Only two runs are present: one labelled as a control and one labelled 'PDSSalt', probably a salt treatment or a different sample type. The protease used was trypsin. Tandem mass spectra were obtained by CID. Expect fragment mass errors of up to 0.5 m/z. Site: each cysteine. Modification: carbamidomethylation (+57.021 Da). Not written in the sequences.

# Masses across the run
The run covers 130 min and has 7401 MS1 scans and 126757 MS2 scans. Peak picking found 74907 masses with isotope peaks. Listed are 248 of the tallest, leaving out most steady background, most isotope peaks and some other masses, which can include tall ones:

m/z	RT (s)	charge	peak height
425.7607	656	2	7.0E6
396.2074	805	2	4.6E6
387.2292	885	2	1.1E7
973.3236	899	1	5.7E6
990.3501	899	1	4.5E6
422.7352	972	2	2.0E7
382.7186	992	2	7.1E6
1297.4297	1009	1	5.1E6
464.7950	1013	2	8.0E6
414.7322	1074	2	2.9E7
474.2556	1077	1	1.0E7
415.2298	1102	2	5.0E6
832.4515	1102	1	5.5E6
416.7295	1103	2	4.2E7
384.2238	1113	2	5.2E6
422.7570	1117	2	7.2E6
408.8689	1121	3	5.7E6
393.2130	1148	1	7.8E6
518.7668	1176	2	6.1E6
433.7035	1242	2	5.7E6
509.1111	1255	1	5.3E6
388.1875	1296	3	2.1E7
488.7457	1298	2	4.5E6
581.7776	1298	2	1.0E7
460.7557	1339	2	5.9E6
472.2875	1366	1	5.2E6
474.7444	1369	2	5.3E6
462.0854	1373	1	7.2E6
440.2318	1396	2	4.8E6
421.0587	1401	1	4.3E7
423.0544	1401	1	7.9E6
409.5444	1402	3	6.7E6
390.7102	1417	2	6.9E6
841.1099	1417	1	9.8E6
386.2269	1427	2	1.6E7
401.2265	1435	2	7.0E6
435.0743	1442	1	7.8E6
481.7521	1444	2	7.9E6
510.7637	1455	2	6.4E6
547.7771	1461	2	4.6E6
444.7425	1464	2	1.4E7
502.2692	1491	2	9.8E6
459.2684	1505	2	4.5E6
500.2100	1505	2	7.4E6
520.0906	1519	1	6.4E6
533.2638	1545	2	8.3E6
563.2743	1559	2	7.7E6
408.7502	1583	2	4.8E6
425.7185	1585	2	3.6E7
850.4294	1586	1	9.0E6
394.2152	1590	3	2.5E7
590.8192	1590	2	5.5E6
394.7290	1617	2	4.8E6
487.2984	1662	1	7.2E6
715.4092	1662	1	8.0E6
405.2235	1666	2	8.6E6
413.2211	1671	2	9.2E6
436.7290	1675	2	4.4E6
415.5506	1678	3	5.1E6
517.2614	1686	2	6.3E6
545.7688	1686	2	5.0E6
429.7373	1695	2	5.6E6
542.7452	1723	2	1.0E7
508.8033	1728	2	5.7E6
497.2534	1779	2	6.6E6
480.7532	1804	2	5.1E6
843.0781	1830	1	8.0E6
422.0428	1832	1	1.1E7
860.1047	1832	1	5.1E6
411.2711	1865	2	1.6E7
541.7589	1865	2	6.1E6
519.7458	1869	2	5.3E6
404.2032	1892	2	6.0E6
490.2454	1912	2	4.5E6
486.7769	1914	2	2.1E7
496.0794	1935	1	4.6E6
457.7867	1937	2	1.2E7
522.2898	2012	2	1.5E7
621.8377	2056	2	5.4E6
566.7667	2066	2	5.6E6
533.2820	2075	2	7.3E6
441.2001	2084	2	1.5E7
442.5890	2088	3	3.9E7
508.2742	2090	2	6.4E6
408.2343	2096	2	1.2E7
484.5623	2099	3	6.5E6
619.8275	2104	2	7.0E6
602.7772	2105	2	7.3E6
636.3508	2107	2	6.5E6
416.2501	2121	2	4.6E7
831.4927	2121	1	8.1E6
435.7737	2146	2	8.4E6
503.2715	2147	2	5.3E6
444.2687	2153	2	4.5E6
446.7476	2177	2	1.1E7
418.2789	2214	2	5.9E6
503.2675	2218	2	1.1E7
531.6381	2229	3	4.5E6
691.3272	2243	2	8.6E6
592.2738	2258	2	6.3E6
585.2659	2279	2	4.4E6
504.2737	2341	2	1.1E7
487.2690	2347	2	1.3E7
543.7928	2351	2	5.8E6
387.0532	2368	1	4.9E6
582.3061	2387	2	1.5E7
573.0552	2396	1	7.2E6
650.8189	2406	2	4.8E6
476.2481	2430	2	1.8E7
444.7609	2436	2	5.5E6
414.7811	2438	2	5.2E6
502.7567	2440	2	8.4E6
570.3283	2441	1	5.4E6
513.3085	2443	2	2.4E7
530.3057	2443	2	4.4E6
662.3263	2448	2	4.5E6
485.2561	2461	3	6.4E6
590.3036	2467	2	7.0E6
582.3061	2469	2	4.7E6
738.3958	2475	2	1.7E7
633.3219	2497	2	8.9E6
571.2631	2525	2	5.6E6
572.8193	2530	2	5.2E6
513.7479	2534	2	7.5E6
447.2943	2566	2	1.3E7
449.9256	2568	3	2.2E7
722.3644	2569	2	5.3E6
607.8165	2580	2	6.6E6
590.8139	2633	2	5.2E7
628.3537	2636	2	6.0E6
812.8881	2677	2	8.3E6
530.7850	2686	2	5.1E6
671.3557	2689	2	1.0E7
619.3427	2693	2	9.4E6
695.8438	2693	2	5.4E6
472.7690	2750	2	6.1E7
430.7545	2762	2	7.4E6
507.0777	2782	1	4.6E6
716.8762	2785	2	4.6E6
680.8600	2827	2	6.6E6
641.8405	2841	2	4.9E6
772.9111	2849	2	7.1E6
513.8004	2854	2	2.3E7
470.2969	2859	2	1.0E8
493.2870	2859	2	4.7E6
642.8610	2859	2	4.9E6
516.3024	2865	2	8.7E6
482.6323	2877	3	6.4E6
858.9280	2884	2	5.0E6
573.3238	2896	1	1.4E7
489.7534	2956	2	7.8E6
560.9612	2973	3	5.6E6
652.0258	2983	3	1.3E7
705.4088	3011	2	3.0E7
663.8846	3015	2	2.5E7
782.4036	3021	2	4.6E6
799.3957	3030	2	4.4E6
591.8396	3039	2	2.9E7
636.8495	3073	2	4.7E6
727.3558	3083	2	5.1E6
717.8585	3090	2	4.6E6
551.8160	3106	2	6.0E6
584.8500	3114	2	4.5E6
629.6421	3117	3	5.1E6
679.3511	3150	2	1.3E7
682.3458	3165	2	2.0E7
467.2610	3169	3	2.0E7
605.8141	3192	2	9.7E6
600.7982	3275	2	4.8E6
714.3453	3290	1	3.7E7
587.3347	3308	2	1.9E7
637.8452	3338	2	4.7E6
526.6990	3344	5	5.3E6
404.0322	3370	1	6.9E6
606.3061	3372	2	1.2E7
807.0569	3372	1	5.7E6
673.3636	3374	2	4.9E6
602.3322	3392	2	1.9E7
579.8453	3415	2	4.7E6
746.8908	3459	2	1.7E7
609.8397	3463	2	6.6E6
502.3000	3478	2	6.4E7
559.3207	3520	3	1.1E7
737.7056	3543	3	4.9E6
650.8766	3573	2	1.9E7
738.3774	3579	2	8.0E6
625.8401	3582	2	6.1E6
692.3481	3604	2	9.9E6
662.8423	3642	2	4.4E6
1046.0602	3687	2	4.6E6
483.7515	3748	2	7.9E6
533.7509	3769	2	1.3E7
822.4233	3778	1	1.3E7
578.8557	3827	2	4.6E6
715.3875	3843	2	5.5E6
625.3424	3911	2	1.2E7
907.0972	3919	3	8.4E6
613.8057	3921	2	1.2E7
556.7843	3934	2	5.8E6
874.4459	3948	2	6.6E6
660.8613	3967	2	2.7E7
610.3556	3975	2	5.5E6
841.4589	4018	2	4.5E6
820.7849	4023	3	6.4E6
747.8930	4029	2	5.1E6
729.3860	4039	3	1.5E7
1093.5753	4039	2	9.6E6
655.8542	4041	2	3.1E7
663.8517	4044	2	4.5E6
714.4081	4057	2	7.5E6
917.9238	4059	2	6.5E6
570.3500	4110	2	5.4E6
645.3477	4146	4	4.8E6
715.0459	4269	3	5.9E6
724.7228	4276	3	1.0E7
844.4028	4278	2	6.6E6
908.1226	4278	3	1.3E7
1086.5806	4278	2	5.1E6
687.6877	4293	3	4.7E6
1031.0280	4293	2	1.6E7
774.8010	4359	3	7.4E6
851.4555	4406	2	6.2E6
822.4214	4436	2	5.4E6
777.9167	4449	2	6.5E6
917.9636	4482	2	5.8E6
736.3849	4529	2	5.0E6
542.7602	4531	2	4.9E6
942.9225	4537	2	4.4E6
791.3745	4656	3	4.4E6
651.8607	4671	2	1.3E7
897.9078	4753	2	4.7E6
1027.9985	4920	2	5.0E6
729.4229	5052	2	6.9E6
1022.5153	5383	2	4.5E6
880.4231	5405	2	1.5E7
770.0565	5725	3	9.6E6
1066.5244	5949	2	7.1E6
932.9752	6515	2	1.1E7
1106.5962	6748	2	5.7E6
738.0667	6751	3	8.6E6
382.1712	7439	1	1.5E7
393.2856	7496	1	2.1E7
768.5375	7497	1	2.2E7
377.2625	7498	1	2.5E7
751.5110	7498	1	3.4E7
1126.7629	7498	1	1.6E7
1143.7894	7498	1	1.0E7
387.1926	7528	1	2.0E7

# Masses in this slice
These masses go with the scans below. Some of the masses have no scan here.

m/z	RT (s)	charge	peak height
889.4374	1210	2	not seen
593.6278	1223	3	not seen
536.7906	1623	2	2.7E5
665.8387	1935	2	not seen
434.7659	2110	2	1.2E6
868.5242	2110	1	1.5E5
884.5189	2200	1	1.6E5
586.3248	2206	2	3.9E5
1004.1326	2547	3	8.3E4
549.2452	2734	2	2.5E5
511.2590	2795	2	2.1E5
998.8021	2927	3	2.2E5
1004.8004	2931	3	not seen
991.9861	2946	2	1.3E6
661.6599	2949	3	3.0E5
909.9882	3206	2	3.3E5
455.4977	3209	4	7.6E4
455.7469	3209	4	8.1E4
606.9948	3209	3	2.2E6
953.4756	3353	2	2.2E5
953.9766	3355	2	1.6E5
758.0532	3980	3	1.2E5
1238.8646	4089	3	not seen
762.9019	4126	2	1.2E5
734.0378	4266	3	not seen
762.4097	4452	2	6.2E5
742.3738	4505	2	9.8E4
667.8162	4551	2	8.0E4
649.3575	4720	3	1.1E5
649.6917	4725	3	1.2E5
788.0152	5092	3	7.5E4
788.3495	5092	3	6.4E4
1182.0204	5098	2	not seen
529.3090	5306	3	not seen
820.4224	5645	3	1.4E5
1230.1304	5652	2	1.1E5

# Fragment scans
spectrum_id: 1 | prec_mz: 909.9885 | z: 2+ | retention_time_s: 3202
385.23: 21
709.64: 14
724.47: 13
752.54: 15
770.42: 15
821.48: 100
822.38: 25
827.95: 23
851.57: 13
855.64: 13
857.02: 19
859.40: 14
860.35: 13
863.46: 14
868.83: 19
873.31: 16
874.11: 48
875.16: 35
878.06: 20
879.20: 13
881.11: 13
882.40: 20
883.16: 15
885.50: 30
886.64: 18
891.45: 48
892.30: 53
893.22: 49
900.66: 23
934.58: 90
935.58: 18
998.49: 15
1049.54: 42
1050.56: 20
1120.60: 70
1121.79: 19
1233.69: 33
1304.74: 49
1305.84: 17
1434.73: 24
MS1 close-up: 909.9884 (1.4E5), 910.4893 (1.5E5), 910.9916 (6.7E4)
Assignment: SAQDIALADLPTTHPIR (confidence 99%)
What each peak is:
- y3, 385.23
- y6, 724.47
- y7, 821.48
- y8, 934.58
- y9, 1049.54
- y10, 1120.60
- y11, 1233.69
- y12, 1304.74
- y13(2+), 709.64
- b8, 770.42
- b9, 885.50
- b10, 998.49
- b14, 1434.73
- y7 M+1, 822.38
- b9 M+1, 886.64
- y8 M+1, 935.58
- y9 M+1, 1050.56
- y10 M+1, 1121.79
- y12 M+1, 1305.84

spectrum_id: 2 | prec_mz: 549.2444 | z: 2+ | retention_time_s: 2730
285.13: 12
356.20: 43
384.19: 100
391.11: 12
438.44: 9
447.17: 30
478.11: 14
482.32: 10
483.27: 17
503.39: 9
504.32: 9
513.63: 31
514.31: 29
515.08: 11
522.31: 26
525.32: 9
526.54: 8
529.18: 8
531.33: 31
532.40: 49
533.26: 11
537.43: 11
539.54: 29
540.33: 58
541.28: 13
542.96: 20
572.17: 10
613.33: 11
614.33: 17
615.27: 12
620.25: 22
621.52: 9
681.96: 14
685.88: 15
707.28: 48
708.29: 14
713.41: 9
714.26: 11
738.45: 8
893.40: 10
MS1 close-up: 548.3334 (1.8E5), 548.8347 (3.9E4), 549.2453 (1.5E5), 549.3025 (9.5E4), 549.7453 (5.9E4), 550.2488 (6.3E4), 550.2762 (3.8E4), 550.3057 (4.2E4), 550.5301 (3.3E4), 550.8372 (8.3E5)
Assignment: FGWSANMER (confidence 50%)
What each peak is:
- y5, 620.25
- y6, 707.28
- y7, 893.40
- y7(2+), 447.17
- b3, 391.11
- b4, 478.11
- precursor-18(2+), 540.33
- y6 M+1, 708.29

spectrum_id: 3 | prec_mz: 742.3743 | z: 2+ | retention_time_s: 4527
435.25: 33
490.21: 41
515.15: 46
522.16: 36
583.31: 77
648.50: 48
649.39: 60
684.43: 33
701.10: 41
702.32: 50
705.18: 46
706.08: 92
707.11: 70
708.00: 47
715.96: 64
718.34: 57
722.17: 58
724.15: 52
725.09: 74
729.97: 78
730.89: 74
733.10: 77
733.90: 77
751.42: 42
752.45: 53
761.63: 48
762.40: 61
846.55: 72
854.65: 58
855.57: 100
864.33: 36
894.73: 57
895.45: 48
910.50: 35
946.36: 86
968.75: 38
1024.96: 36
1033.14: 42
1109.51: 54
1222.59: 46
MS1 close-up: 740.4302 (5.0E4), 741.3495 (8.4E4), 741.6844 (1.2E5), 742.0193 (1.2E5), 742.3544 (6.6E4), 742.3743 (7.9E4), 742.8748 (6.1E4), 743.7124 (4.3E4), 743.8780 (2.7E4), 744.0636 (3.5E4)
Assignment: FNLYDLDLSEVR (confidence 80%)
What each peak is:
- y4, 490.21
- y6, 718.34
- y8, 946.36
- y9, 1109.51
- y10, 1222.59
- precursor-18(2+), 733.10

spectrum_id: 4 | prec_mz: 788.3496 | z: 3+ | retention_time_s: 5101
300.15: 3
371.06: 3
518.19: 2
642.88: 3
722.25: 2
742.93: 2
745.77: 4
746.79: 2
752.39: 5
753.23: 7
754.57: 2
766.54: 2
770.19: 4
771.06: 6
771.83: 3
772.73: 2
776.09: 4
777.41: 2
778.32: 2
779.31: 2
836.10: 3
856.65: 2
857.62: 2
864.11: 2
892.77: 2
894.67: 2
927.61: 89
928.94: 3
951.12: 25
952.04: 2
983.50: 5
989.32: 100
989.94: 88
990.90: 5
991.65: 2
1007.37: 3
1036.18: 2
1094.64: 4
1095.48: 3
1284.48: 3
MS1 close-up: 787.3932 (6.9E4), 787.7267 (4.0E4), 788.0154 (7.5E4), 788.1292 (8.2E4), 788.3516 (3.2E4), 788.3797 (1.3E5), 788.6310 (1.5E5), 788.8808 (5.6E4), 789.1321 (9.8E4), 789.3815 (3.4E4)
Assignment: CTADGVYFAEAVAECSLEDVR picked at isotope +1 (confidence 60%)
What each peak is:
- y4, 518.19
- y8, 1007.37
- b12, 1284.48
- b12(2+), 642.88
- b14(2+), 742.93
- b20(2+), 1094.64
- y8-18, 989.32

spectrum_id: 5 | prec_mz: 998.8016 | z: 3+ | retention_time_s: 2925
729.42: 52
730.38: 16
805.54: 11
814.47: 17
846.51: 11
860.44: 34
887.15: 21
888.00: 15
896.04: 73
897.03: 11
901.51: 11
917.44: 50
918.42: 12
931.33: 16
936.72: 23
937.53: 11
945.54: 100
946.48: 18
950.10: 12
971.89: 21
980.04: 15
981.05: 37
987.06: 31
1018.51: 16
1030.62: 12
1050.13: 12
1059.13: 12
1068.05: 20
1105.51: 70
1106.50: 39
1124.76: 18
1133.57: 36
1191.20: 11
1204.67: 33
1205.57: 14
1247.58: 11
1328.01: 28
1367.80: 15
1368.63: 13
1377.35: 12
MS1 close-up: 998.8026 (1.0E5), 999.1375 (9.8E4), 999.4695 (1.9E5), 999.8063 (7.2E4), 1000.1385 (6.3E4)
Assignment: VAAVCNDASVSHSSNQYVSTGMPTEAALK (confidence 99%)
What each peak is:
- y7, 729.42
- y8, 860.44
- y9, 917.44
- y10, 1018.51
- y11, 1105.51
- y12, 1204.67
- y24(2+), 1247.58
- y26(2+), 1377.35
- b16(2+), 814.47
- b17(2+), 896.04
- b18(2+), 945.54
- b21(2+), 1068.05
- b19-18(2+), 980.04
- b20-18(2+), 1030.62
- b21-18(2+), 1059.13
- y15(2+) or b16-18(2+), 805.54
- y9 M+1, 918.42
- y11 M+1, 1106.50
- y12 M+1, 1205.57

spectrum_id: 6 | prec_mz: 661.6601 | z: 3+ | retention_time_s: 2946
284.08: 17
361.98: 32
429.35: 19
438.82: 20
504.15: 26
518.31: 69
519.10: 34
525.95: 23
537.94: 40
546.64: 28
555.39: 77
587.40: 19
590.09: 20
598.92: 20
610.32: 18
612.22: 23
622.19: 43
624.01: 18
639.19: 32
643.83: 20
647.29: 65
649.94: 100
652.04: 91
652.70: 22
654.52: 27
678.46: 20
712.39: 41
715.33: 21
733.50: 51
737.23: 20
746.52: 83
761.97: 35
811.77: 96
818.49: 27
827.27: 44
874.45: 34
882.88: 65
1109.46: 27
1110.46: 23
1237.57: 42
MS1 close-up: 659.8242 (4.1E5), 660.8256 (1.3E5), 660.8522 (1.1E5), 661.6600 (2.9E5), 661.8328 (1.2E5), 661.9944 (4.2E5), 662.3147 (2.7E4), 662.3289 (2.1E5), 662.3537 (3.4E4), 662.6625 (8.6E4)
Assignment: SNQYESTSLVQVEGVNTK (confidence 90%)
What each peak is:
- y5, 518.31
- y6, 647.29
- y7, 746.52
- y8, 874.45
- y11(2+), 587.40
- y15(2+), 827.27
- b5, 622.19
- b10, 1109.46
- b10(2+), 555.39
- b11, 1237.57
- b13(2+), 733.50
- b14(2+), 761.97
- b15(2+), 811.77
- y15-18(2+), 818.49
- b11-18(2+), 610.32
- b10 M+1, 1110.46

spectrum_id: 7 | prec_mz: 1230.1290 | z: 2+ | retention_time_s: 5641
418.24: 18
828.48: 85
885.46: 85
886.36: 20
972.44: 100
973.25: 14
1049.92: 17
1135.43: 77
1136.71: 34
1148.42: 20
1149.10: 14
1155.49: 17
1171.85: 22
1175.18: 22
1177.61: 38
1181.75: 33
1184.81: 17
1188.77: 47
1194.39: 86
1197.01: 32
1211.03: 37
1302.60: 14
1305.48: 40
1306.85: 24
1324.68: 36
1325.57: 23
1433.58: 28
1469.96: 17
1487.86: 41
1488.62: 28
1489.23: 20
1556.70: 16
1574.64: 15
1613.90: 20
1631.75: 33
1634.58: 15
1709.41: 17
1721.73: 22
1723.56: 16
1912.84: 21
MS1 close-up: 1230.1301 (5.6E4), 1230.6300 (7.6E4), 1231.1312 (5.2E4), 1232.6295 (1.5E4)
Assignment: ADLLVLLSDVDGLYSGPPSEPSSK (confidence 90%)
What each peak is:
- y4, 418.24
- y8, 828.48
- y9, 885.46
- y10, 972.44
- y11, 1135.43
- y13, 1305.48
- y16, 1634.58
- y17, 1721.73
- y23(2+), 1194.39
- b13, 1324.68
- b14, 1487.86
- b15, 1574.64
- b16, 1631.75
- b19, 1912.84
- b13-18, 1306.85
- b15-18, 1556.70
- b16-18, 1613.90
- y9 M+1, 886.36
- y10 M+1, 973.25
- b13 M+1, 1325.57

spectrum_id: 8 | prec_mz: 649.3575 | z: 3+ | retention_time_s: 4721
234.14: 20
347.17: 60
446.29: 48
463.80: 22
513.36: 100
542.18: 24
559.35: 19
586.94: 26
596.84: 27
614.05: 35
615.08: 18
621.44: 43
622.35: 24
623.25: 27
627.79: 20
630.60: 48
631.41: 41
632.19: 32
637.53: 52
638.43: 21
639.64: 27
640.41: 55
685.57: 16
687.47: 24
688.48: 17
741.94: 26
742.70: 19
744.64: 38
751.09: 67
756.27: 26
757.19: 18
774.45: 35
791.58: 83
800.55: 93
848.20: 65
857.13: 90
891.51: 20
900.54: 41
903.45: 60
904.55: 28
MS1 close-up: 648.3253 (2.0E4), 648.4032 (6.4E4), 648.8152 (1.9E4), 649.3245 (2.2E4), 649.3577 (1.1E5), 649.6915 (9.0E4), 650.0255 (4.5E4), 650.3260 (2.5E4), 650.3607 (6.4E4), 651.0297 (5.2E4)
Assignment: SHFSSLLATVESQLVLSK (confidence 99%)
What each peak is:
- y2, 234.14
- y3, 347.17
- y4, 446.29
- y5, 559.35
- y6, 687.47
- y7, 774.45
- y8, 903.45
- y14(2+), 744.64
- b11(2+), 586.94
- b12(2+), 630.60
- b14(2+), 751.09
- b15(2+), 800.55
- b16(2+), 857.13
- b17(2+), 900.54
- b9-18(2+), 463.80
- b12-18(2+), 621.44
- b13-18(2+), 685.57
- b14-18(2+), 741.94
- b17-18(2+), 891.51
- y8 M+1, 904.55

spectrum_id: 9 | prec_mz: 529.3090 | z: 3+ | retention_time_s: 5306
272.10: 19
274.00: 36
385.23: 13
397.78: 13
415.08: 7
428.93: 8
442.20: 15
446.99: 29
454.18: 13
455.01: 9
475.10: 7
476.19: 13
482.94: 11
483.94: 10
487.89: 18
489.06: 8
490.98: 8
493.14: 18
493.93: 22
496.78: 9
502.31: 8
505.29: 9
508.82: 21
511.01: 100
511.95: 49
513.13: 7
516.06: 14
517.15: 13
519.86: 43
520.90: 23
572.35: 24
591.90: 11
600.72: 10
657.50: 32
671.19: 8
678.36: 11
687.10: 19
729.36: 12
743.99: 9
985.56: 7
Assignment: VLAAVAAFLEASGLPR picked at isotope +1 (confidence 90%)
What each peak is:
- y2, 272.10
- y3, 385.23
- y4, 442.20
- y7, 729.36
- y14(2+), 687.10
- b5, 454.18
- b9(2+), 428.93
- b10, 985.56
- b10(2+), 493.14
- b12(2+), 572.35
- b13(2+), 600.72
- b14(2+), 657.50
- b11-18(2+), 519.86
- b13-18(2+), 591.90

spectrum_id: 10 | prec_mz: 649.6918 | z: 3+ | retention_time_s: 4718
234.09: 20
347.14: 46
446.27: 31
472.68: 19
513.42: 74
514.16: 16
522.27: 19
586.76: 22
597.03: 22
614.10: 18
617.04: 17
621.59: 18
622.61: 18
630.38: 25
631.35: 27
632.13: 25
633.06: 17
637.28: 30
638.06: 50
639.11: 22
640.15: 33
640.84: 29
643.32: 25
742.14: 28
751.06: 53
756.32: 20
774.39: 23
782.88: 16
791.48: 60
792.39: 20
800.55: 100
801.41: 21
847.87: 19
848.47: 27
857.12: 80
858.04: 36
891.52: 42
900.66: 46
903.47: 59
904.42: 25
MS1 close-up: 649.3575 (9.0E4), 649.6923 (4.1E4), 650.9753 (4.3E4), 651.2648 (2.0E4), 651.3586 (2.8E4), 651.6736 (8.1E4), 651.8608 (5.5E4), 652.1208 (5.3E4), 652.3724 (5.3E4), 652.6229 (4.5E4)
Assignment: SHFSSLLATVESQLVLSK picked at isotope +1 (confidence 90%)
What each peak is:
- y2, 234.09
- y3, 347.14
- y4, 446.27
- y7, 774.39
- y8, 903.47
- b9(2+), 472.68
- b10(2+), 522.27
- b11(2+), 586.76
- b12(2+), 630.38
- b14(2+), 751.06
- b15(2+), 800.55
- b16(2+), 857.12
- b17(2+), 900.66
- y7-18, 756.32
- b10-18(2+), 513.42
- b15-18(2+), 791.48
- b16-18(2+), 847.87
- b17-18(2+), 891.52
- precursor-18(3+), 643.32
- y8 M+1, 904.42

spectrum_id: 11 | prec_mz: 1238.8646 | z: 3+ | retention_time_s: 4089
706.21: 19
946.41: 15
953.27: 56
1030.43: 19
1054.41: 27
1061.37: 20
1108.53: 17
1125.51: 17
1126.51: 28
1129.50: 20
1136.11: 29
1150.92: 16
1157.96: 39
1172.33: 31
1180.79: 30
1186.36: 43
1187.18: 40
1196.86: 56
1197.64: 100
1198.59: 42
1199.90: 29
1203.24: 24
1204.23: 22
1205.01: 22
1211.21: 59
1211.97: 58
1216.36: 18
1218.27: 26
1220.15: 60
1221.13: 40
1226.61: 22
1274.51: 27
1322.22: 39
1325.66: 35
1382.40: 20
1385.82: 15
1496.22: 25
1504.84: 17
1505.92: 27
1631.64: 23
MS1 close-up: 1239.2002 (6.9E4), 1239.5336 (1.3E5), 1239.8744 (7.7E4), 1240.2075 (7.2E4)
Assignment: EGEDFQPAADGGVDTYGYSTETVVTATGNEGEYER (confidence 60%)
What each peak is:
- y8, 953.27
- y9, 1054.41
- y10, 1125.51
- y11, 1226.61
- y12, 1325.66
- y26(2+), 1385.82
- b6, 706.21
- y10-17, 1108.53
- y29-18(2+), 1496.22
- b26-18(2+), 1322.22

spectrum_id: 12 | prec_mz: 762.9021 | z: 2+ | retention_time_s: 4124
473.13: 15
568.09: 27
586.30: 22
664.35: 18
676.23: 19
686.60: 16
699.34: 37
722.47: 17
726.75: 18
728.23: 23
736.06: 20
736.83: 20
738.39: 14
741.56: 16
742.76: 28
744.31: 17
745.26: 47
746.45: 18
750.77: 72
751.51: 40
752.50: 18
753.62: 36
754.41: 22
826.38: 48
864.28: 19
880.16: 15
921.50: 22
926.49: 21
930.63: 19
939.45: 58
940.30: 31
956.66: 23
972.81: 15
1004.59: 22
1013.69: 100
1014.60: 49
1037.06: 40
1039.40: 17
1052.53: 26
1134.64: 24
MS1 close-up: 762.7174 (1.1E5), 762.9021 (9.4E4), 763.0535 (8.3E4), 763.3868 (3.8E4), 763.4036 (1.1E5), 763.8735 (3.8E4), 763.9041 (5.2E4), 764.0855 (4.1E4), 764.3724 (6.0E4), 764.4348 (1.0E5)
Assignment: LMDIIINSLYSN(+0.98)K (confidence 30%); else LMDIIIN(+0.98)SLYSNK (confidence 30%)
Positional isomers that this scan does not fully resolve.
What each peak is (best match):
- y7, 826.38
- y8, 939.45
- y9, 1052.53
- b4, 473.13
- b5, 586.30
- b6, 699.34
- b9, 1013.69
- precursor-18(2+), 753.62
- y8 M+1, 940.30
- b9 M+1, 1014.60

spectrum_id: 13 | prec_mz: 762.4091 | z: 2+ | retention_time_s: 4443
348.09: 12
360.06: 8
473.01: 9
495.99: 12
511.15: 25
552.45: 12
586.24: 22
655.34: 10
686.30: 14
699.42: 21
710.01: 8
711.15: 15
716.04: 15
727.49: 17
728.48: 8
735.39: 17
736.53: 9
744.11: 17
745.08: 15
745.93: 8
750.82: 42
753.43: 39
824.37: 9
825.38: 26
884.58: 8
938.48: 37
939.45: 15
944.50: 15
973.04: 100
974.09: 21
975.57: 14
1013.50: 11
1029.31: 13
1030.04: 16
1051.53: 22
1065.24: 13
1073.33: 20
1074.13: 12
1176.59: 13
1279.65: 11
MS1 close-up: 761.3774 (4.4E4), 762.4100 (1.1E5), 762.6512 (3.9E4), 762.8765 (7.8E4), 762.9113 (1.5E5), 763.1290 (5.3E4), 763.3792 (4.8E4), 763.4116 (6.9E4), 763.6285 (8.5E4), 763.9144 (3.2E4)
Assignment: LMDIIINSLYSNK (confidence 99%)
What each peak is:
- y3, 348.09
- y4, 511.15
- y7, 825.38
- y8, 938.48
- y9, 1051.53
- y11, 1279.65
- b3, 360.06
- b5, 586.24
- b6, 699.42
- b9, 1013.50
- b10, 1176.59
- precursor-18(2+), 753.43
- y8 M+1, 939.45

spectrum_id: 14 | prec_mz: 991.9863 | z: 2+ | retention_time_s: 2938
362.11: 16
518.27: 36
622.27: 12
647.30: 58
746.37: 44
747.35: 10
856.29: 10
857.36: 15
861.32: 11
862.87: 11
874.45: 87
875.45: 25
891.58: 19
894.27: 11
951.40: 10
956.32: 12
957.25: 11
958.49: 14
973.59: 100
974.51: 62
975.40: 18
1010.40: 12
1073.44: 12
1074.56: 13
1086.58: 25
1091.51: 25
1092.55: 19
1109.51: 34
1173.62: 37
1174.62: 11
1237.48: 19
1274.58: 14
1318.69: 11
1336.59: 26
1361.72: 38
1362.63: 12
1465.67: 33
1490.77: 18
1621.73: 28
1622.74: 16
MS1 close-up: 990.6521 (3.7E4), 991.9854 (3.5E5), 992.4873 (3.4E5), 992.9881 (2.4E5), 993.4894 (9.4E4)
The same neutral mass as scan 6, in a different charge state and at about the same time. Shared peaks include that scan's b5, b10, b11, y5, y6, y7 and y8.
Assignment: SNQYESTSLVQVEGVNTK (confidence 99%)
What each peak is:
- y3, 362.11
- y5, 518.27
- y6, 647.30
- y7, 746.37
- y8, 874.45
- y9, 973.59
- y10, 1086.58
- y11, 1173.62
- y12, 1274.58
- y13, 1361.72
- y14, 1490.77
- y16(2+), 891.58
- b5, 622.27
- b9, 1010.40
- b10, 1109.51
- b11, 1237.48
- b12, 1336.59
- b13, 1465.67
- b15, 1621.73
- y8-17, 857.36
- b10-18, 1091.51
- b12-18, 1318.69
- y7 M+1, 747.35
- y8 M+1, 875.45
- y9 M+1, 974.51
- b10-18 M+1, 1092.55
- y11 M+1, 1174.62
- y13 M+1, 1362.63
- b15 M+1, 1622.74

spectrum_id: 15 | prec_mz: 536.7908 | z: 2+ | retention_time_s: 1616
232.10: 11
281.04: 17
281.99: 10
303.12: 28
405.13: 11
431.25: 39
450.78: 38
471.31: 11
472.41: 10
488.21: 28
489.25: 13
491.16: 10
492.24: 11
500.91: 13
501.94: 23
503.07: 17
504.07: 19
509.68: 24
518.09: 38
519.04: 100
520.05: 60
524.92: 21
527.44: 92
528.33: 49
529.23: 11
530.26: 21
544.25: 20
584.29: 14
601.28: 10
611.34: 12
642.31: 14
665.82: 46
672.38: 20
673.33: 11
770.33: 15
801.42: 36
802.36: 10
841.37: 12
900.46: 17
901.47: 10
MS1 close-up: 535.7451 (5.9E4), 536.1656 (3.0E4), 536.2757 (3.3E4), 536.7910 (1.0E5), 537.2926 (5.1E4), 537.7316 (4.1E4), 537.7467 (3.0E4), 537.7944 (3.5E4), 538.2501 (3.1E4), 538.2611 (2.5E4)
Assignment: TAVEQLQAGR (confidence 99%)
What each peak is:
- y2, 232.10
- y3, 303.12
- y4, 431.25
- y5, 544.25
- y6, 672.38
- y7, 801.42
- y8, 900.46
- y8(2+), 450.78
- b6, 642.31
- b7, 770.33
- b8, 841.37
- precursor-18(2+), 527.44
- y6 M+1, 673.33
- y7 M+1, 802.36
- y8 M+1, 901.47

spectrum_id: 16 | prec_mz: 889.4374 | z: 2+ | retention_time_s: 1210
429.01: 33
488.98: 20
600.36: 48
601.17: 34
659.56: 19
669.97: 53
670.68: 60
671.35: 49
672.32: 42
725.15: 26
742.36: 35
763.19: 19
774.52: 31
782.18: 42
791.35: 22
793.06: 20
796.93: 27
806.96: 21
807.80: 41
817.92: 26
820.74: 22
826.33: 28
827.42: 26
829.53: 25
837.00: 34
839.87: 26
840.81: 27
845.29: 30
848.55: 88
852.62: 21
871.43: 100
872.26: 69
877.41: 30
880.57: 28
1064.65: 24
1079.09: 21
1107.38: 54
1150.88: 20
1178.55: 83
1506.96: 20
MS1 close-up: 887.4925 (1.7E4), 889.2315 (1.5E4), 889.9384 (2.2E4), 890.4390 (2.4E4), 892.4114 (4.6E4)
Assignment: SQGAQQGGGAGHAAPSGLAR (confidence 90%)
What each peak is:
- y6, 600.36
- y7, 671.35
- y8, 742.36
- y12, 1064.65
- y14, 1178.55
- y18(2+), 782.18
- b13, 1107.38
- precursor-18(2+), 880.57

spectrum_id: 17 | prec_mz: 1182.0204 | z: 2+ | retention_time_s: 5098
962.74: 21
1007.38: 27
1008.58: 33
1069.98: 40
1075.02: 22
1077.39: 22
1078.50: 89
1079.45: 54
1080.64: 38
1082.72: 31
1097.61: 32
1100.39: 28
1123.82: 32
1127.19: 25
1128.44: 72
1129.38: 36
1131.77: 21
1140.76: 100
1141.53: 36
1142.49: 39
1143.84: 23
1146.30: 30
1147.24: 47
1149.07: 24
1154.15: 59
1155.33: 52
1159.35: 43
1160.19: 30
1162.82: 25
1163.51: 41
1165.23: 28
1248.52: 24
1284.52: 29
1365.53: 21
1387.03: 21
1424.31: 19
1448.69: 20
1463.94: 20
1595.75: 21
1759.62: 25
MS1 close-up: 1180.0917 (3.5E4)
Assignment: CTADGVYFAEAVAECSLEDVR picked at isotope +1 (confidence 85%)
What each peak is:
- y8, 1007.38
- y9, 1078.50
- y11, 1248.52
- y13, 1448.69
- y14, 1595.75
- b12, 1284.52
- y9 M+1, 1079.45

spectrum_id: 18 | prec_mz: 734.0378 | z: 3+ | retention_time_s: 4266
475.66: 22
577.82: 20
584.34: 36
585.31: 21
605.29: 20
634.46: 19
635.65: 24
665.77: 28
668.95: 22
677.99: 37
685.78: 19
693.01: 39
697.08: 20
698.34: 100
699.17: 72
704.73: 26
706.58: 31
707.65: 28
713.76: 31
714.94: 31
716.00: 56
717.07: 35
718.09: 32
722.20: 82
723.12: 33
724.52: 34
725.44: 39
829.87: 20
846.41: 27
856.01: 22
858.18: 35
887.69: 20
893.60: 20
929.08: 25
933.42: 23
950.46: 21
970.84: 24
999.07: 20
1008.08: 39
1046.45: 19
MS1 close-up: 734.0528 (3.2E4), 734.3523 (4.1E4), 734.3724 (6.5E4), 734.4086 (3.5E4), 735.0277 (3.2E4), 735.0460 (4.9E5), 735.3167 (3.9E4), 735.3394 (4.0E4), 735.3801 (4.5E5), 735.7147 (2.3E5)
Assignment: GGELTHDETTIISGALDLTEK (confidence 85%)
What each peak is:
- y5, 605.29
- y8, 846.41
- y9, 933.42
- y10, 1046.45
- b11(2+), 577.82
- b12(2+), 634.46
- b13(2+), 677.99
- b14(2+), 706.58
- b17(2+), 856.01
- b13-18(2+), 668.95

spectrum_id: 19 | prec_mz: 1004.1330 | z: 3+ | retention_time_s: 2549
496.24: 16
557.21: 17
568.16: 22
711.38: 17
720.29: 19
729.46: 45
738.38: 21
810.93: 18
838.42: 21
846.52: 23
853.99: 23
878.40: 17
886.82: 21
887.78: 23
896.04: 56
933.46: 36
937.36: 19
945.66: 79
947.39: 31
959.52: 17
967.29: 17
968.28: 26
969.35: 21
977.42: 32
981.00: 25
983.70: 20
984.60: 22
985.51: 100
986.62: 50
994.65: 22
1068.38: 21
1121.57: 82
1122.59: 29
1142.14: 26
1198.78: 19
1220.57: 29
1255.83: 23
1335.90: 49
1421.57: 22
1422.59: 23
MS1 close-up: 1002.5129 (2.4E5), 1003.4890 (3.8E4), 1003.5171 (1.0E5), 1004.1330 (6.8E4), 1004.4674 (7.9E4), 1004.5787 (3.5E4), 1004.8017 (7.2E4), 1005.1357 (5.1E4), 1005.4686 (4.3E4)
Against scan 5, the neutral mass is about 15.99 Da heavier. Recurring here: that scan's b17(2+), b18(2+), b21(2+) and y7. Shifted by that mass, divided by the ion's charge: that scan's y9 to 933.46, y11 to 1121.57, y12 to 1220.57, y24(2+) to 1255.83.
Assignment: VAAVCNDASVSHSSNQYVSTGM(+15.99)PTEAALK (confidence 90%)
What each peak is:
- y7, 729.46
- y9, 933.46
- y11, 1121.57
- y12, 1220.57
- y23(2+), 1198.78
- y24(2+), 1255.83
- y25(2+), 1335.90
- y27(3+), 947.39
- b17(2+), 896.04
- b18(2+), 945.66
- b21(2+), 1068.38
- y7-18, 711.38
- b17-18(2+), 886.82
- y11 M+1, 1122.59

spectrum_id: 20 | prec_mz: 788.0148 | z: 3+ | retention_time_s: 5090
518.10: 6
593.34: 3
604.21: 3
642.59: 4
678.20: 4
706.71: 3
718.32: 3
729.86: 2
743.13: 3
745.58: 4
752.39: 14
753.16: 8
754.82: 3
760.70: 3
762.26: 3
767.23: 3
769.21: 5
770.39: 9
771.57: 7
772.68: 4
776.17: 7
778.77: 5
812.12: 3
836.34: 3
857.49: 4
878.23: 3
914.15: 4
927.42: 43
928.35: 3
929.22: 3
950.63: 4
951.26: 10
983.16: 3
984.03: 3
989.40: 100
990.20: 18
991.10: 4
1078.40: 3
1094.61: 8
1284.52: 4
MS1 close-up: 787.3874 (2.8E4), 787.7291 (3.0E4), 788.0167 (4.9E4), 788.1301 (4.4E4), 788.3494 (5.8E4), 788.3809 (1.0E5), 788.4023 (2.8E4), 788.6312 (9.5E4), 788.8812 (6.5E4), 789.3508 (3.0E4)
Assignment: CTADGVYFAEAVAECSLEDVR (confidence 90%)
What each peak is:
- y4, 518.10
- y6, 718.32
- y7, 878.23
- y9, 1078.40
- b6, 604.21
- b7, 767.23
- b8, 914.15
- b12, 1284.52
- b13(2+), 678.20
- b20(2+), 1094.61
- y8-18, 989.40

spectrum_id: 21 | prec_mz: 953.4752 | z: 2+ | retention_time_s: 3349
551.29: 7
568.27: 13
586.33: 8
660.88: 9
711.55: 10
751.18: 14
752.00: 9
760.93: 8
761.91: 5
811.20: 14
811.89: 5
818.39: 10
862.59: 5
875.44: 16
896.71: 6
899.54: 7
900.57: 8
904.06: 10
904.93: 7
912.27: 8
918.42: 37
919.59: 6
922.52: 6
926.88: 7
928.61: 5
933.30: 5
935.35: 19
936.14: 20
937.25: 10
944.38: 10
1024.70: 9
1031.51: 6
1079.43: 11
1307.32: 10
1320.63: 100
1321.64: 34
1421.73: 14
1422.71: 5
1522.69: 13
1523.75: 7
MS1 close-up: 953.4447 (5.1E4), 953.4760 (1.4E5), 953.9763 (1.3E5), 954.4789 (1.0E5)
Assignment: ANVVTTPGSGFGPGGEGFVR (confidence 90%)
What each peak is:
- y8, 818.39
- y9, 875.44
- y11, 1079.43
- y14, 1320.63
- y14(2+), 660.88
- y15, 1421.73
- y15(2+), 711.55
- y16, 1522.69
- y17(2+), 811.89
- y19(2+), 918.42
- b6, 586.33
- b11, 1031.51
- b6-18, 568.27
- precursor-18(2+), 944.38
- y14 M+1, 1321.64
- y15 M+1, 1422.71
- y16 M+1, 1523.75

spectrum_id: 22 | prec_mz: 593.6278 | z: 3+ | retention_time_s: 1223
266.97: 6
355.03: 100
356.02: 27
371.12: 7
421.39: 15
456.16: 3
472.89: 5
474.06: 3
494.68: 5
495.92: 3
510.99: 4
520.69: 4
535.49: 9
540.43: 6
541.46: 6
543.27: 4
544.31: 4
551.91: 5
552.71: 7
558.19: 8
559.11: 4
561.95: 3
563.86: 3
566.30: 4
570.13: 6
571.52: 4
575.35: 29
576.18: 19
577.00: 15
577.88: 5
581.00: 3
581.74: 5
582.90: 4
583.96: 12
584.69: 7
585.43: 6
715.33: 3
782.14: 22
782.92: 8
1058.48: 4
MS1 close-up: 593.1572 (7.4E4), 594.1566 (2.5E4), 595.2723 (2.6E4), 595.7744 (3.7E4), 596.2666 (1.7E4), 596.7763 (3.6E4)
Assignment: SQGAQQGGGAGHAAPSGLAR picked at isotope +1 (confidence 35%)
What each peak is:
- y18(2+), 782.14

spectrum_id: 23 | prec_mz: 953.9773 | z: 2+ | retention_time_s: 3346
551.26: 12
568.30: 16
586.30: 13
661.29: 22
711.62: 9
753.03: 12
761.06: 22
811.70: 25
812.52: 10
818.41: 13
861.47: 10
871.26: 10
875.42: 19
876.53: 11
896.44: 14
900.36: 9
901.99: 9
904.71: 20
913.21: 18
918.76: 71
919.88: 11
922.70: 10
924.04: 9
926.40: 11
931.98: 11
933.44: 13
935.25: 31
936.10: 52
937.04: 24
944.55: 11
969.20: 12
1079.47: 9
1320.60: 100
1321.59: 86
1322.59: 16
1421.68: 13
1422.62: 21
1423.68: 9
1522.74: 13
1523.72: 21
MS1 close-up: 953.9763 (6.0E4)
Assignment: ANVVTTPGSGFGPGGEGFVR picked at isotope +1 (confidence 90%)
What each peak is:
- y8, 818.41
- y9, 875.42
- y11, 1079.47
- y14, 1320.60
- y14(2+), 661.29
- y15, 1421.68
- y15(2+), 711.62
- y16, 1522.74
- b6, 586.30
- y16-18(2+), 753.03
- b6-18, 568.30
- precursor-18(2+), 944.55
- y9 M+1, 876.53
- y14 M+1, 1321.59

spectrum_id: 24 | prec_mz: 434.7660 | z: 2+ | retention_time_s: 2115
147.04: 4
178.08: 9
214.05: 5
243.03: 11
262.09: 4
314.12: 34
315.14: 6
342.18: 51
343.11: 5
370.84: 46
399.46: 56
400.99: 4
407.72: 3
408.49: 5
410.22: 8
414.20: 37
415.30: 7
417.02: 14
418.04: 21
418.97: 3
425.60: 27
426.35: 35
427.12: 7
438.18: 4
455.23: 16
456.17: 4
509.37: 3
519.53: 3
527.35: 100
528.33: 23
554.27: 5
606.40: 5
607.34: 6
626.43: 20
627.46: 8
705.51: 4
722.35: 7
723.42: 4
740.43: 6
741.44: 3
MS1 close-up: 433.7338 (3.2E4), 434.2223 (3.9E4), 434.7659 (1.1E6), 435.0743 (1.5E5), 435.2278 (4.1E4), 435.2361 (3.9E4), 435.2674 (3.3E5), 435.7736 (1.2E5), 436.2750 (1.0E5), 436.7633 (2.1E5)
Assignment: AGNVLPGIK (confidence 90%); else AGNVIPGIK (confidence 5%)
The I/L forms fit the peaks equally well.
What each peak is (best match):
- y1, 147.04
- y4, 414.20
- y5, 527.35
- y6, 626.43
- y7, 740.43
- y7(2+), 370.84
- y8(2+), 399.46
- b3, 243.03
- b4, 342.18
- b5, 455.23
- b8, 722.35
- b5-17, 438.18
- b8-17, 705.51
- y6(2+) or a4, 314.12
- precursor-18(2+), 425.60
- y4 M+1, 415.30
- b5 M+1, 456.17
- y5 M+1, 528.33
- y6 M+1, 627.46
- y7 M+1, 741.44

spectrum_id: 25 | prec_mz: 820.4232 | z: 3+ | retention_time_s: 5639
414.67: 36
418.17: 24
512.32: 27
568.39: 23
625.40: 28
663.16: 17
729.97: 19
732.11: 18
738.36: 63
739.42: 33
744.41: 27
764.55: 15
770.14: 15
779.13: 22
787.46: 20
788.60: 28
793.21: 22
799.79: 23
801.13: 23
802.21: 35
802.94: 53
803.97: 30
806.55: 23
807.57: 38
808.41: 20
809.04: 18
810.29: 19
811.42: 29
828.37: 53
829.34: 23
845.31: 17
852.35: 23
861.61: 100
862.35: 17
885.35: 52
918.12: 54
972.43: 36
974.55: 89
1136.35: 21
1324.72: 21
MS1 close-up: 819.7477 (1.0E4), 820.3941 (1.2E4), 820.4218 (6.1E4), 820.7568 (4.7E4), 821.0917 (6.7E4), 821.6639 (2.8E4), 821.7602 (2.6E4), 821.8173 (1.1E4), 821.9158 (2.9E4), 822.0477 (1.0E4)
The same neutral mass as scan 7, at another charge and at about the same time. The peaks in common include scan 7's b13, y4, y8, y9 and y10.
Assignment: ADLLVLLSDVDGLYSGPPSEPSSK (confidence 90%)
What each peak is:
- y4, 418.17
- y8, 828.37
- y8(2+), 414.67
- y9, 885.35
- y10, 972.43
- y11(2+), 568.39
- y17(2+), 861.61
- y18(2+), 918.12
- y19(2+), 974.55
- b5, 512.32
- b6, 625.40
- b7, 738.36
- b13, 1324.72
- b13(2+), 663.16
- b14(2+), 744.41
- y8-18, 810.29
- y8-17, 811.42
- y16-18(2+), 809.04
- y17-18(2+), 852.35
- b15-18(2+), 779.13
- b16-18(2+), 807.57
- b7 M+1, 739.42
- y8 M+1, 829.34

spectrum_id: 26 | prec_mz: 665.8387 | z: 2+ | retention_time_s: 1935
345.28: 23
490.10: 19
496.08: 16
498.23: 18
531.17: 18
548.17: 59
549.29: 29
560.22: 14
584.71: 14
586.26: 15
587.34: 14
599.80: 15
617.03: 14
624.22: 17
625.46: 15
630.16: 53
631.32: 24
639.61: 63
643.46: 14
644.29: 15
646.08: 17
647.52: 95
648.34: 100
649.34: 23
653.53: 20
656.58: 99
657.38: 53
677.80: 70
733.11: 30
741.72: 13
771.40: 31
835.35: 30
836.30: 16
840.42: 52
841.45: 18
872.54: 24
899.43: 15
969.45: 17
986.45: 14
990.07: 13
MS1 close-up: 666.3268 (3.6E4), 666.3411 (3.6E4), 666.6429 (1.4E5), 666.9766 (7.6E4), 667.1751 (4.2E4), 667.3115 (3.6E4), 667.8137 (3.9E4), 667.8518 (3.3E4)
Assignment: GADNTTGQQLGLR (confidence 90%)
What each peak is:
- y3, 345.28
- y5, 586.26
- y7, 771.40
- y8, 872.54
- b6, 560.22
- b10, 986.45
- b10-17, 969.45
- precursor-18(2+), 656.58

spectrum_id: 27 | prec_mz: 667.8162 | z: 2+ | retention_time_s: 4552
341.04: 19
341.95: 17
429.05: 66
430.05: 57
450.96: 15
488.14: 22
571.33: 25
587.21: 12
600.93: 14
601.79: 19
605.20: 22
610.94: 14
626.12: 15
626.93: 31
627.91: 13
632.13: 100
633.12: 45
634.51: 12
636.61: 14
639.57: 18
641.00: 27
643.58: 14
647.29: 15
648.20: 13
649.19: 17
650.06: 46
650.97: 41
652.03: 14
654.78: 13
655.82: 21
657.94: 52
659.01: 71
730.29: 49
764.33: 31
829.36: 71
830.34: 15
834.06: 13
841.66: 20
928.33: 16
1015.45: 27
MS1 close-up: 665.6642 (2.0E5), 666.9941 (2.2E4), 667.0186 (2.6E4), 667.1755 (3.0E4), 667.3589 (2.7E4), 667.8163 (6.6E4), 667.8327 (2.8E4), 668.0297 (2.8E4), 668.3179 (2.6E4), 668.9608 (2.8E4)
Assignment: DGFSVVADYFSK (confidence 90%)
What each peak is:
- y6, 730.29
- y7, 829.36
- y8, 928.33
- y9, 1015.45
- b6, 605.20
- b5-18, 488.14
- b6-18, 587.21
- precursor-18(2+), 659.01
- y7 M+1, 830.34

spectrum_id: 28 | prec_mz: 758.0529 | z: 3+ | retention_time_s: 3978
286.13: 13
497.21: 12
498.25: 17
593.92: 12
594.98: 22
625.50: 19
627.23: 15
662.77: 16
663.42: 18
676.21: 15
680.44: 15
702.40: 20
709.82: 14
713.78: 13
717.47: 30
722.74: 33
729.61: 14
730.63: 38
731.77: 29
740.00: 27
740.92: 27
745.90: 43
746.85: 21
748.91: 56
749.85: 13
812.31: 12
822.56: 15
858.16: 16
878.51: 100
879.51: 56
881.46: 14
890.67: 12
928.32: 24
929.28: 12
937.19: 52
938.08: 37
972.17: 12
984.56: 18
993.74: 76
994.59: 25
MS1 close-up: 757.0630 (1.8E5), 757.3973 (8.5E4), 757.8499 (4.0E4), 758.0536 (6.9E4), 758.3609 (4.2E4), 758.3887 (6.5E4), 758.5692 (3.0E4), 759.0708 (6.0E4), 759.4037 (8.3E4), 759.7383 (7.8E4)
Assignment: DGIIGTANAPIHMVTAETGQFK picked at isotope +1 (confidence 90%)
What each peak is:
- y8, 881.46
- y15(2+), 822.56
- y16(2+), 858.16
- y18(2+), 937.19
- y19(2+), 993.74
- b3, 286.13

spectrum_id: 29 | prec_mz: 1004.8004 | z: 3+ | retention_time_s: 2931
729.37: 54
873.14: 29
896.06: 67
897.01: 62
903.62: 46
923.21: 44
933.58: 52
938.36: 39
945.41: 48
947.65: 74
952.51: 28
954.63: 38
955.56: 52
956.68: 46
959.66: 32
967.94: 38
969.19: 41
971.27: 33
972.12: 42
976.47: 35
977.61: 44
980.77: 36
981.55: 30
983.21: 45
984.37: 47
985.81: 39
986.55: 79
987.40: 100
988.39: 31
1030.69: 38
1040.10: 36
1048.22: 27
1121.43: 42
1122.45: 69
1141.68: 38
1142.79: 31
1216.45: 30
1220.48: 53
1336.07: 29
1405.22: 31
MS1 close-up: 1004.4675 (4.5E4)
Assignment: VAAVCNDASVSHSSNQYVSTGM(+15.99)PTEAALK picked at isotope +2 (confidence 80%)
What each peak is:
- y7, 729.37
- y9, 933.58
- y11, 1121.43
- y12, 1220.48
- y18(2+), 969.19
- y25(2+), 1336.07
- y27(3+), 947.65
- y28(3+), 971.27
- b10, 987.40
- b17(2+), 896.06
- b18(2+), 945.41
- b10 M+1, 988.39

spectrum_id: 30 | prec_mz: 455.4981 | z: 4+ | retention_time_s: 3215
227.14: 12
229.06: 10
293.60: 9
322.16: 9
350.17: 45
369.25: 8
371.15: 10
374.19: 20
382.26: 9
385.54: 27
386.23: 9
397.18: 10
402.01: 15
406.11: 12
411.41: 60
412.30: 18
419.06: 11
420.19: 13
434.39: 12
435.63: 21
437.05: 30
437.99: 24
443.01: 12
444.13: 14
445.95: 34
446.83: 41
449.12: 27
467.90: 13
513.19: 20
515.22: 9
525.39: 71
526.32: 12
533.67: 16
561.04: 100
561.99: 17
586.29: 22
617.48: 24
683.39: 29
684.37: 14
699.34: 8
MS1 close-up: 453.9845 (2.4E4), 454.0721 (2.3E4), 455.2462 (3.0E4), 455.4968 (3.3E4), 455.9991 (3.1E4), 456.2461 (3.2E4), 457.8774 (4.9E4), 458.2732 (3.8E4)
Assignment: SAQDIALADLPTTHPIR (confidence 99%)
What each peak is:
- y7(2+), 411.41
- y8(2+), 467.90
- y9(2+), 525.39
- y10(2+), 561.04
- y11(2+), 617.48
- b5, 515.22
- b6, 586.29
- b7, 699.34

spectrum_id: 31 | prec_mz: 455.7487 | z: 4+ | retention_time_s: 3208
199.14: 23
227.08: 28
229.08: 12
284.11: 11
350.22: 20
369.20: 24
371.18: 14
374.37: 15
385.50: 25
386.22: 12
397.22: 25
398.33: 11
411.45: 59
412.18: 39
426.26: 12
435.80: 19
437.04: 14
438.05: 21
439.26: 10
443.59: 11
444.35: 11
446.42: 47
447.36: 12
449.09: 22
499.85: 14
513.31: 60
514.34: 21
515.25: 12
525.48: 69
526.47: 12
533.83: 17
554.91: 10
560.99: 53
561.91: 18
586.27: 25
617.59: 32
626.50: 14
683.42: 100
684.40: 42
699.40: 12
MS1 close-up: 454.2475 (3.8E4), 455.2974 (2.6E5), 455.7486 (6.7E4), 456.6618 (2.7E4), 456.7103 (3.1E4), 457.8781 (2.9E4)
Assignment: SAQDIALADLPTTHPIR picked at isotope +1 (confidence 90%)
What each peak is:
- y7(2+), 411.45
- y9(2+), 525.48
- y10(2+), 560.99
- y11(2+), 617.59
- y11(3+), 412.18
- y12(3+), 435.80
- b6, 586.27
- b7, 699.40
- b10(2+), 499.85

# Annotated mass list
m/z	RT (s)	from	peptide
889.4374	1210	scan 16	SQGAQQGGGAGHAAPSGLAR
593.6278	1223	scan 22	SQGAQQGGGAGHAAPSGLAR picked at isotope +1 (only a guess)
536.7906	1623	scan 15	TAVEQLQAGR
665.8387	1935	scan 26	GADNTTGQQLGLR
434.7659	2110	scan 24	AGNVLPGIK
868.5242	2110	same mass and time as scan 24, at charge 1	AGNVLPGIK
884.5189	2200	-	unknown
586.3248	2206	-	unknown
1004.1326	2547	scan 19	VAAVCNDASVSHSSNQYVSTGM(+15.99)PTEAALK
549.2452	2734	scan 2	FGWSANMER (only a guess)
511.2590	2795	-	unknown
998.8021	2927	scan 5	VAAVCNDASVSHSSNQYVSTGMPTEAALK
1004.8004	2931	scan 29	VAAVCNDASVSHSSNQYVSTGM(+15.99)PTEAALK picked at isotope +2 (uncertain)
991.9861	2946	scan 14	SNQYESTSLVQVEGVNTK
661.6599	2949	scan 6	SNQYESTSLVQVEGVNTK
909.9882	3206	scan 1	SAQDIALADLPTTHPIR
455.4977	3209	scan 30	SAQDIALADLPTTHPIR
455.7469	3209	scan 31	SAQDIALADLPTTHPIR picked at isotope +1
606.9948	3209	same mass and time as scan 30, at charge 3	SAQDIALADLPTTHPIR
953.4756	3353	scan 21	ANVVTTPGSGFGPGGEGFVR
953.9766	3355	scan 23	ANVVTTPGSGFGPGGEGFVR picked at isotope +1
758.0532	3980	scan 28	DGIIGTANAPIHMVTAETGQFK picked at isotope +1
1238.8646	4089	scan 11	EGEDFQPAADGGVDTYGYSTETVVTATGNEGEYER (uncertain)
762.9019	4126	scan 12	LMDIIINSLYSN(+0.98)K (only a guess)
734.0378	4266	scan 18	GGELTHDETTIISGALDLTEK
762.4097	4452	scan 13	LMDIIINSLYSNK
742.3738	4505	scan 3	FNLYDLDLSEVR (uncertain)
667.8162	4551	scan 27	DGFSVVADYFSK
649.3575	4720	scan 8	SHFSSLLATVESQLVLSK
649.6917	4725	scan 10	SHFSSLLATVESQLVLSK picked at isotope +1
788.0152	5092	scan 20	CTADGVYFAEAVAECSLEDVR
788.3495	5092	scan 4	CTADGVYFAEAVAECSLEDVR picked at isotope +1 (uncertain)
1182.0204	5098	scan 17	CTADGVYFAEAVAECSLEDVR picked at isotope +1
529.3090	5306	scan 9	VLAAVAAFLEASGLPR picked at isotope +1
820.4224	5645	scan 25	ADLLVLLSDVDGLYSGPPSEPSSK
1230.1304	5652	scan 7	ADLLVLLSDVDGLYSGPPSEPSSK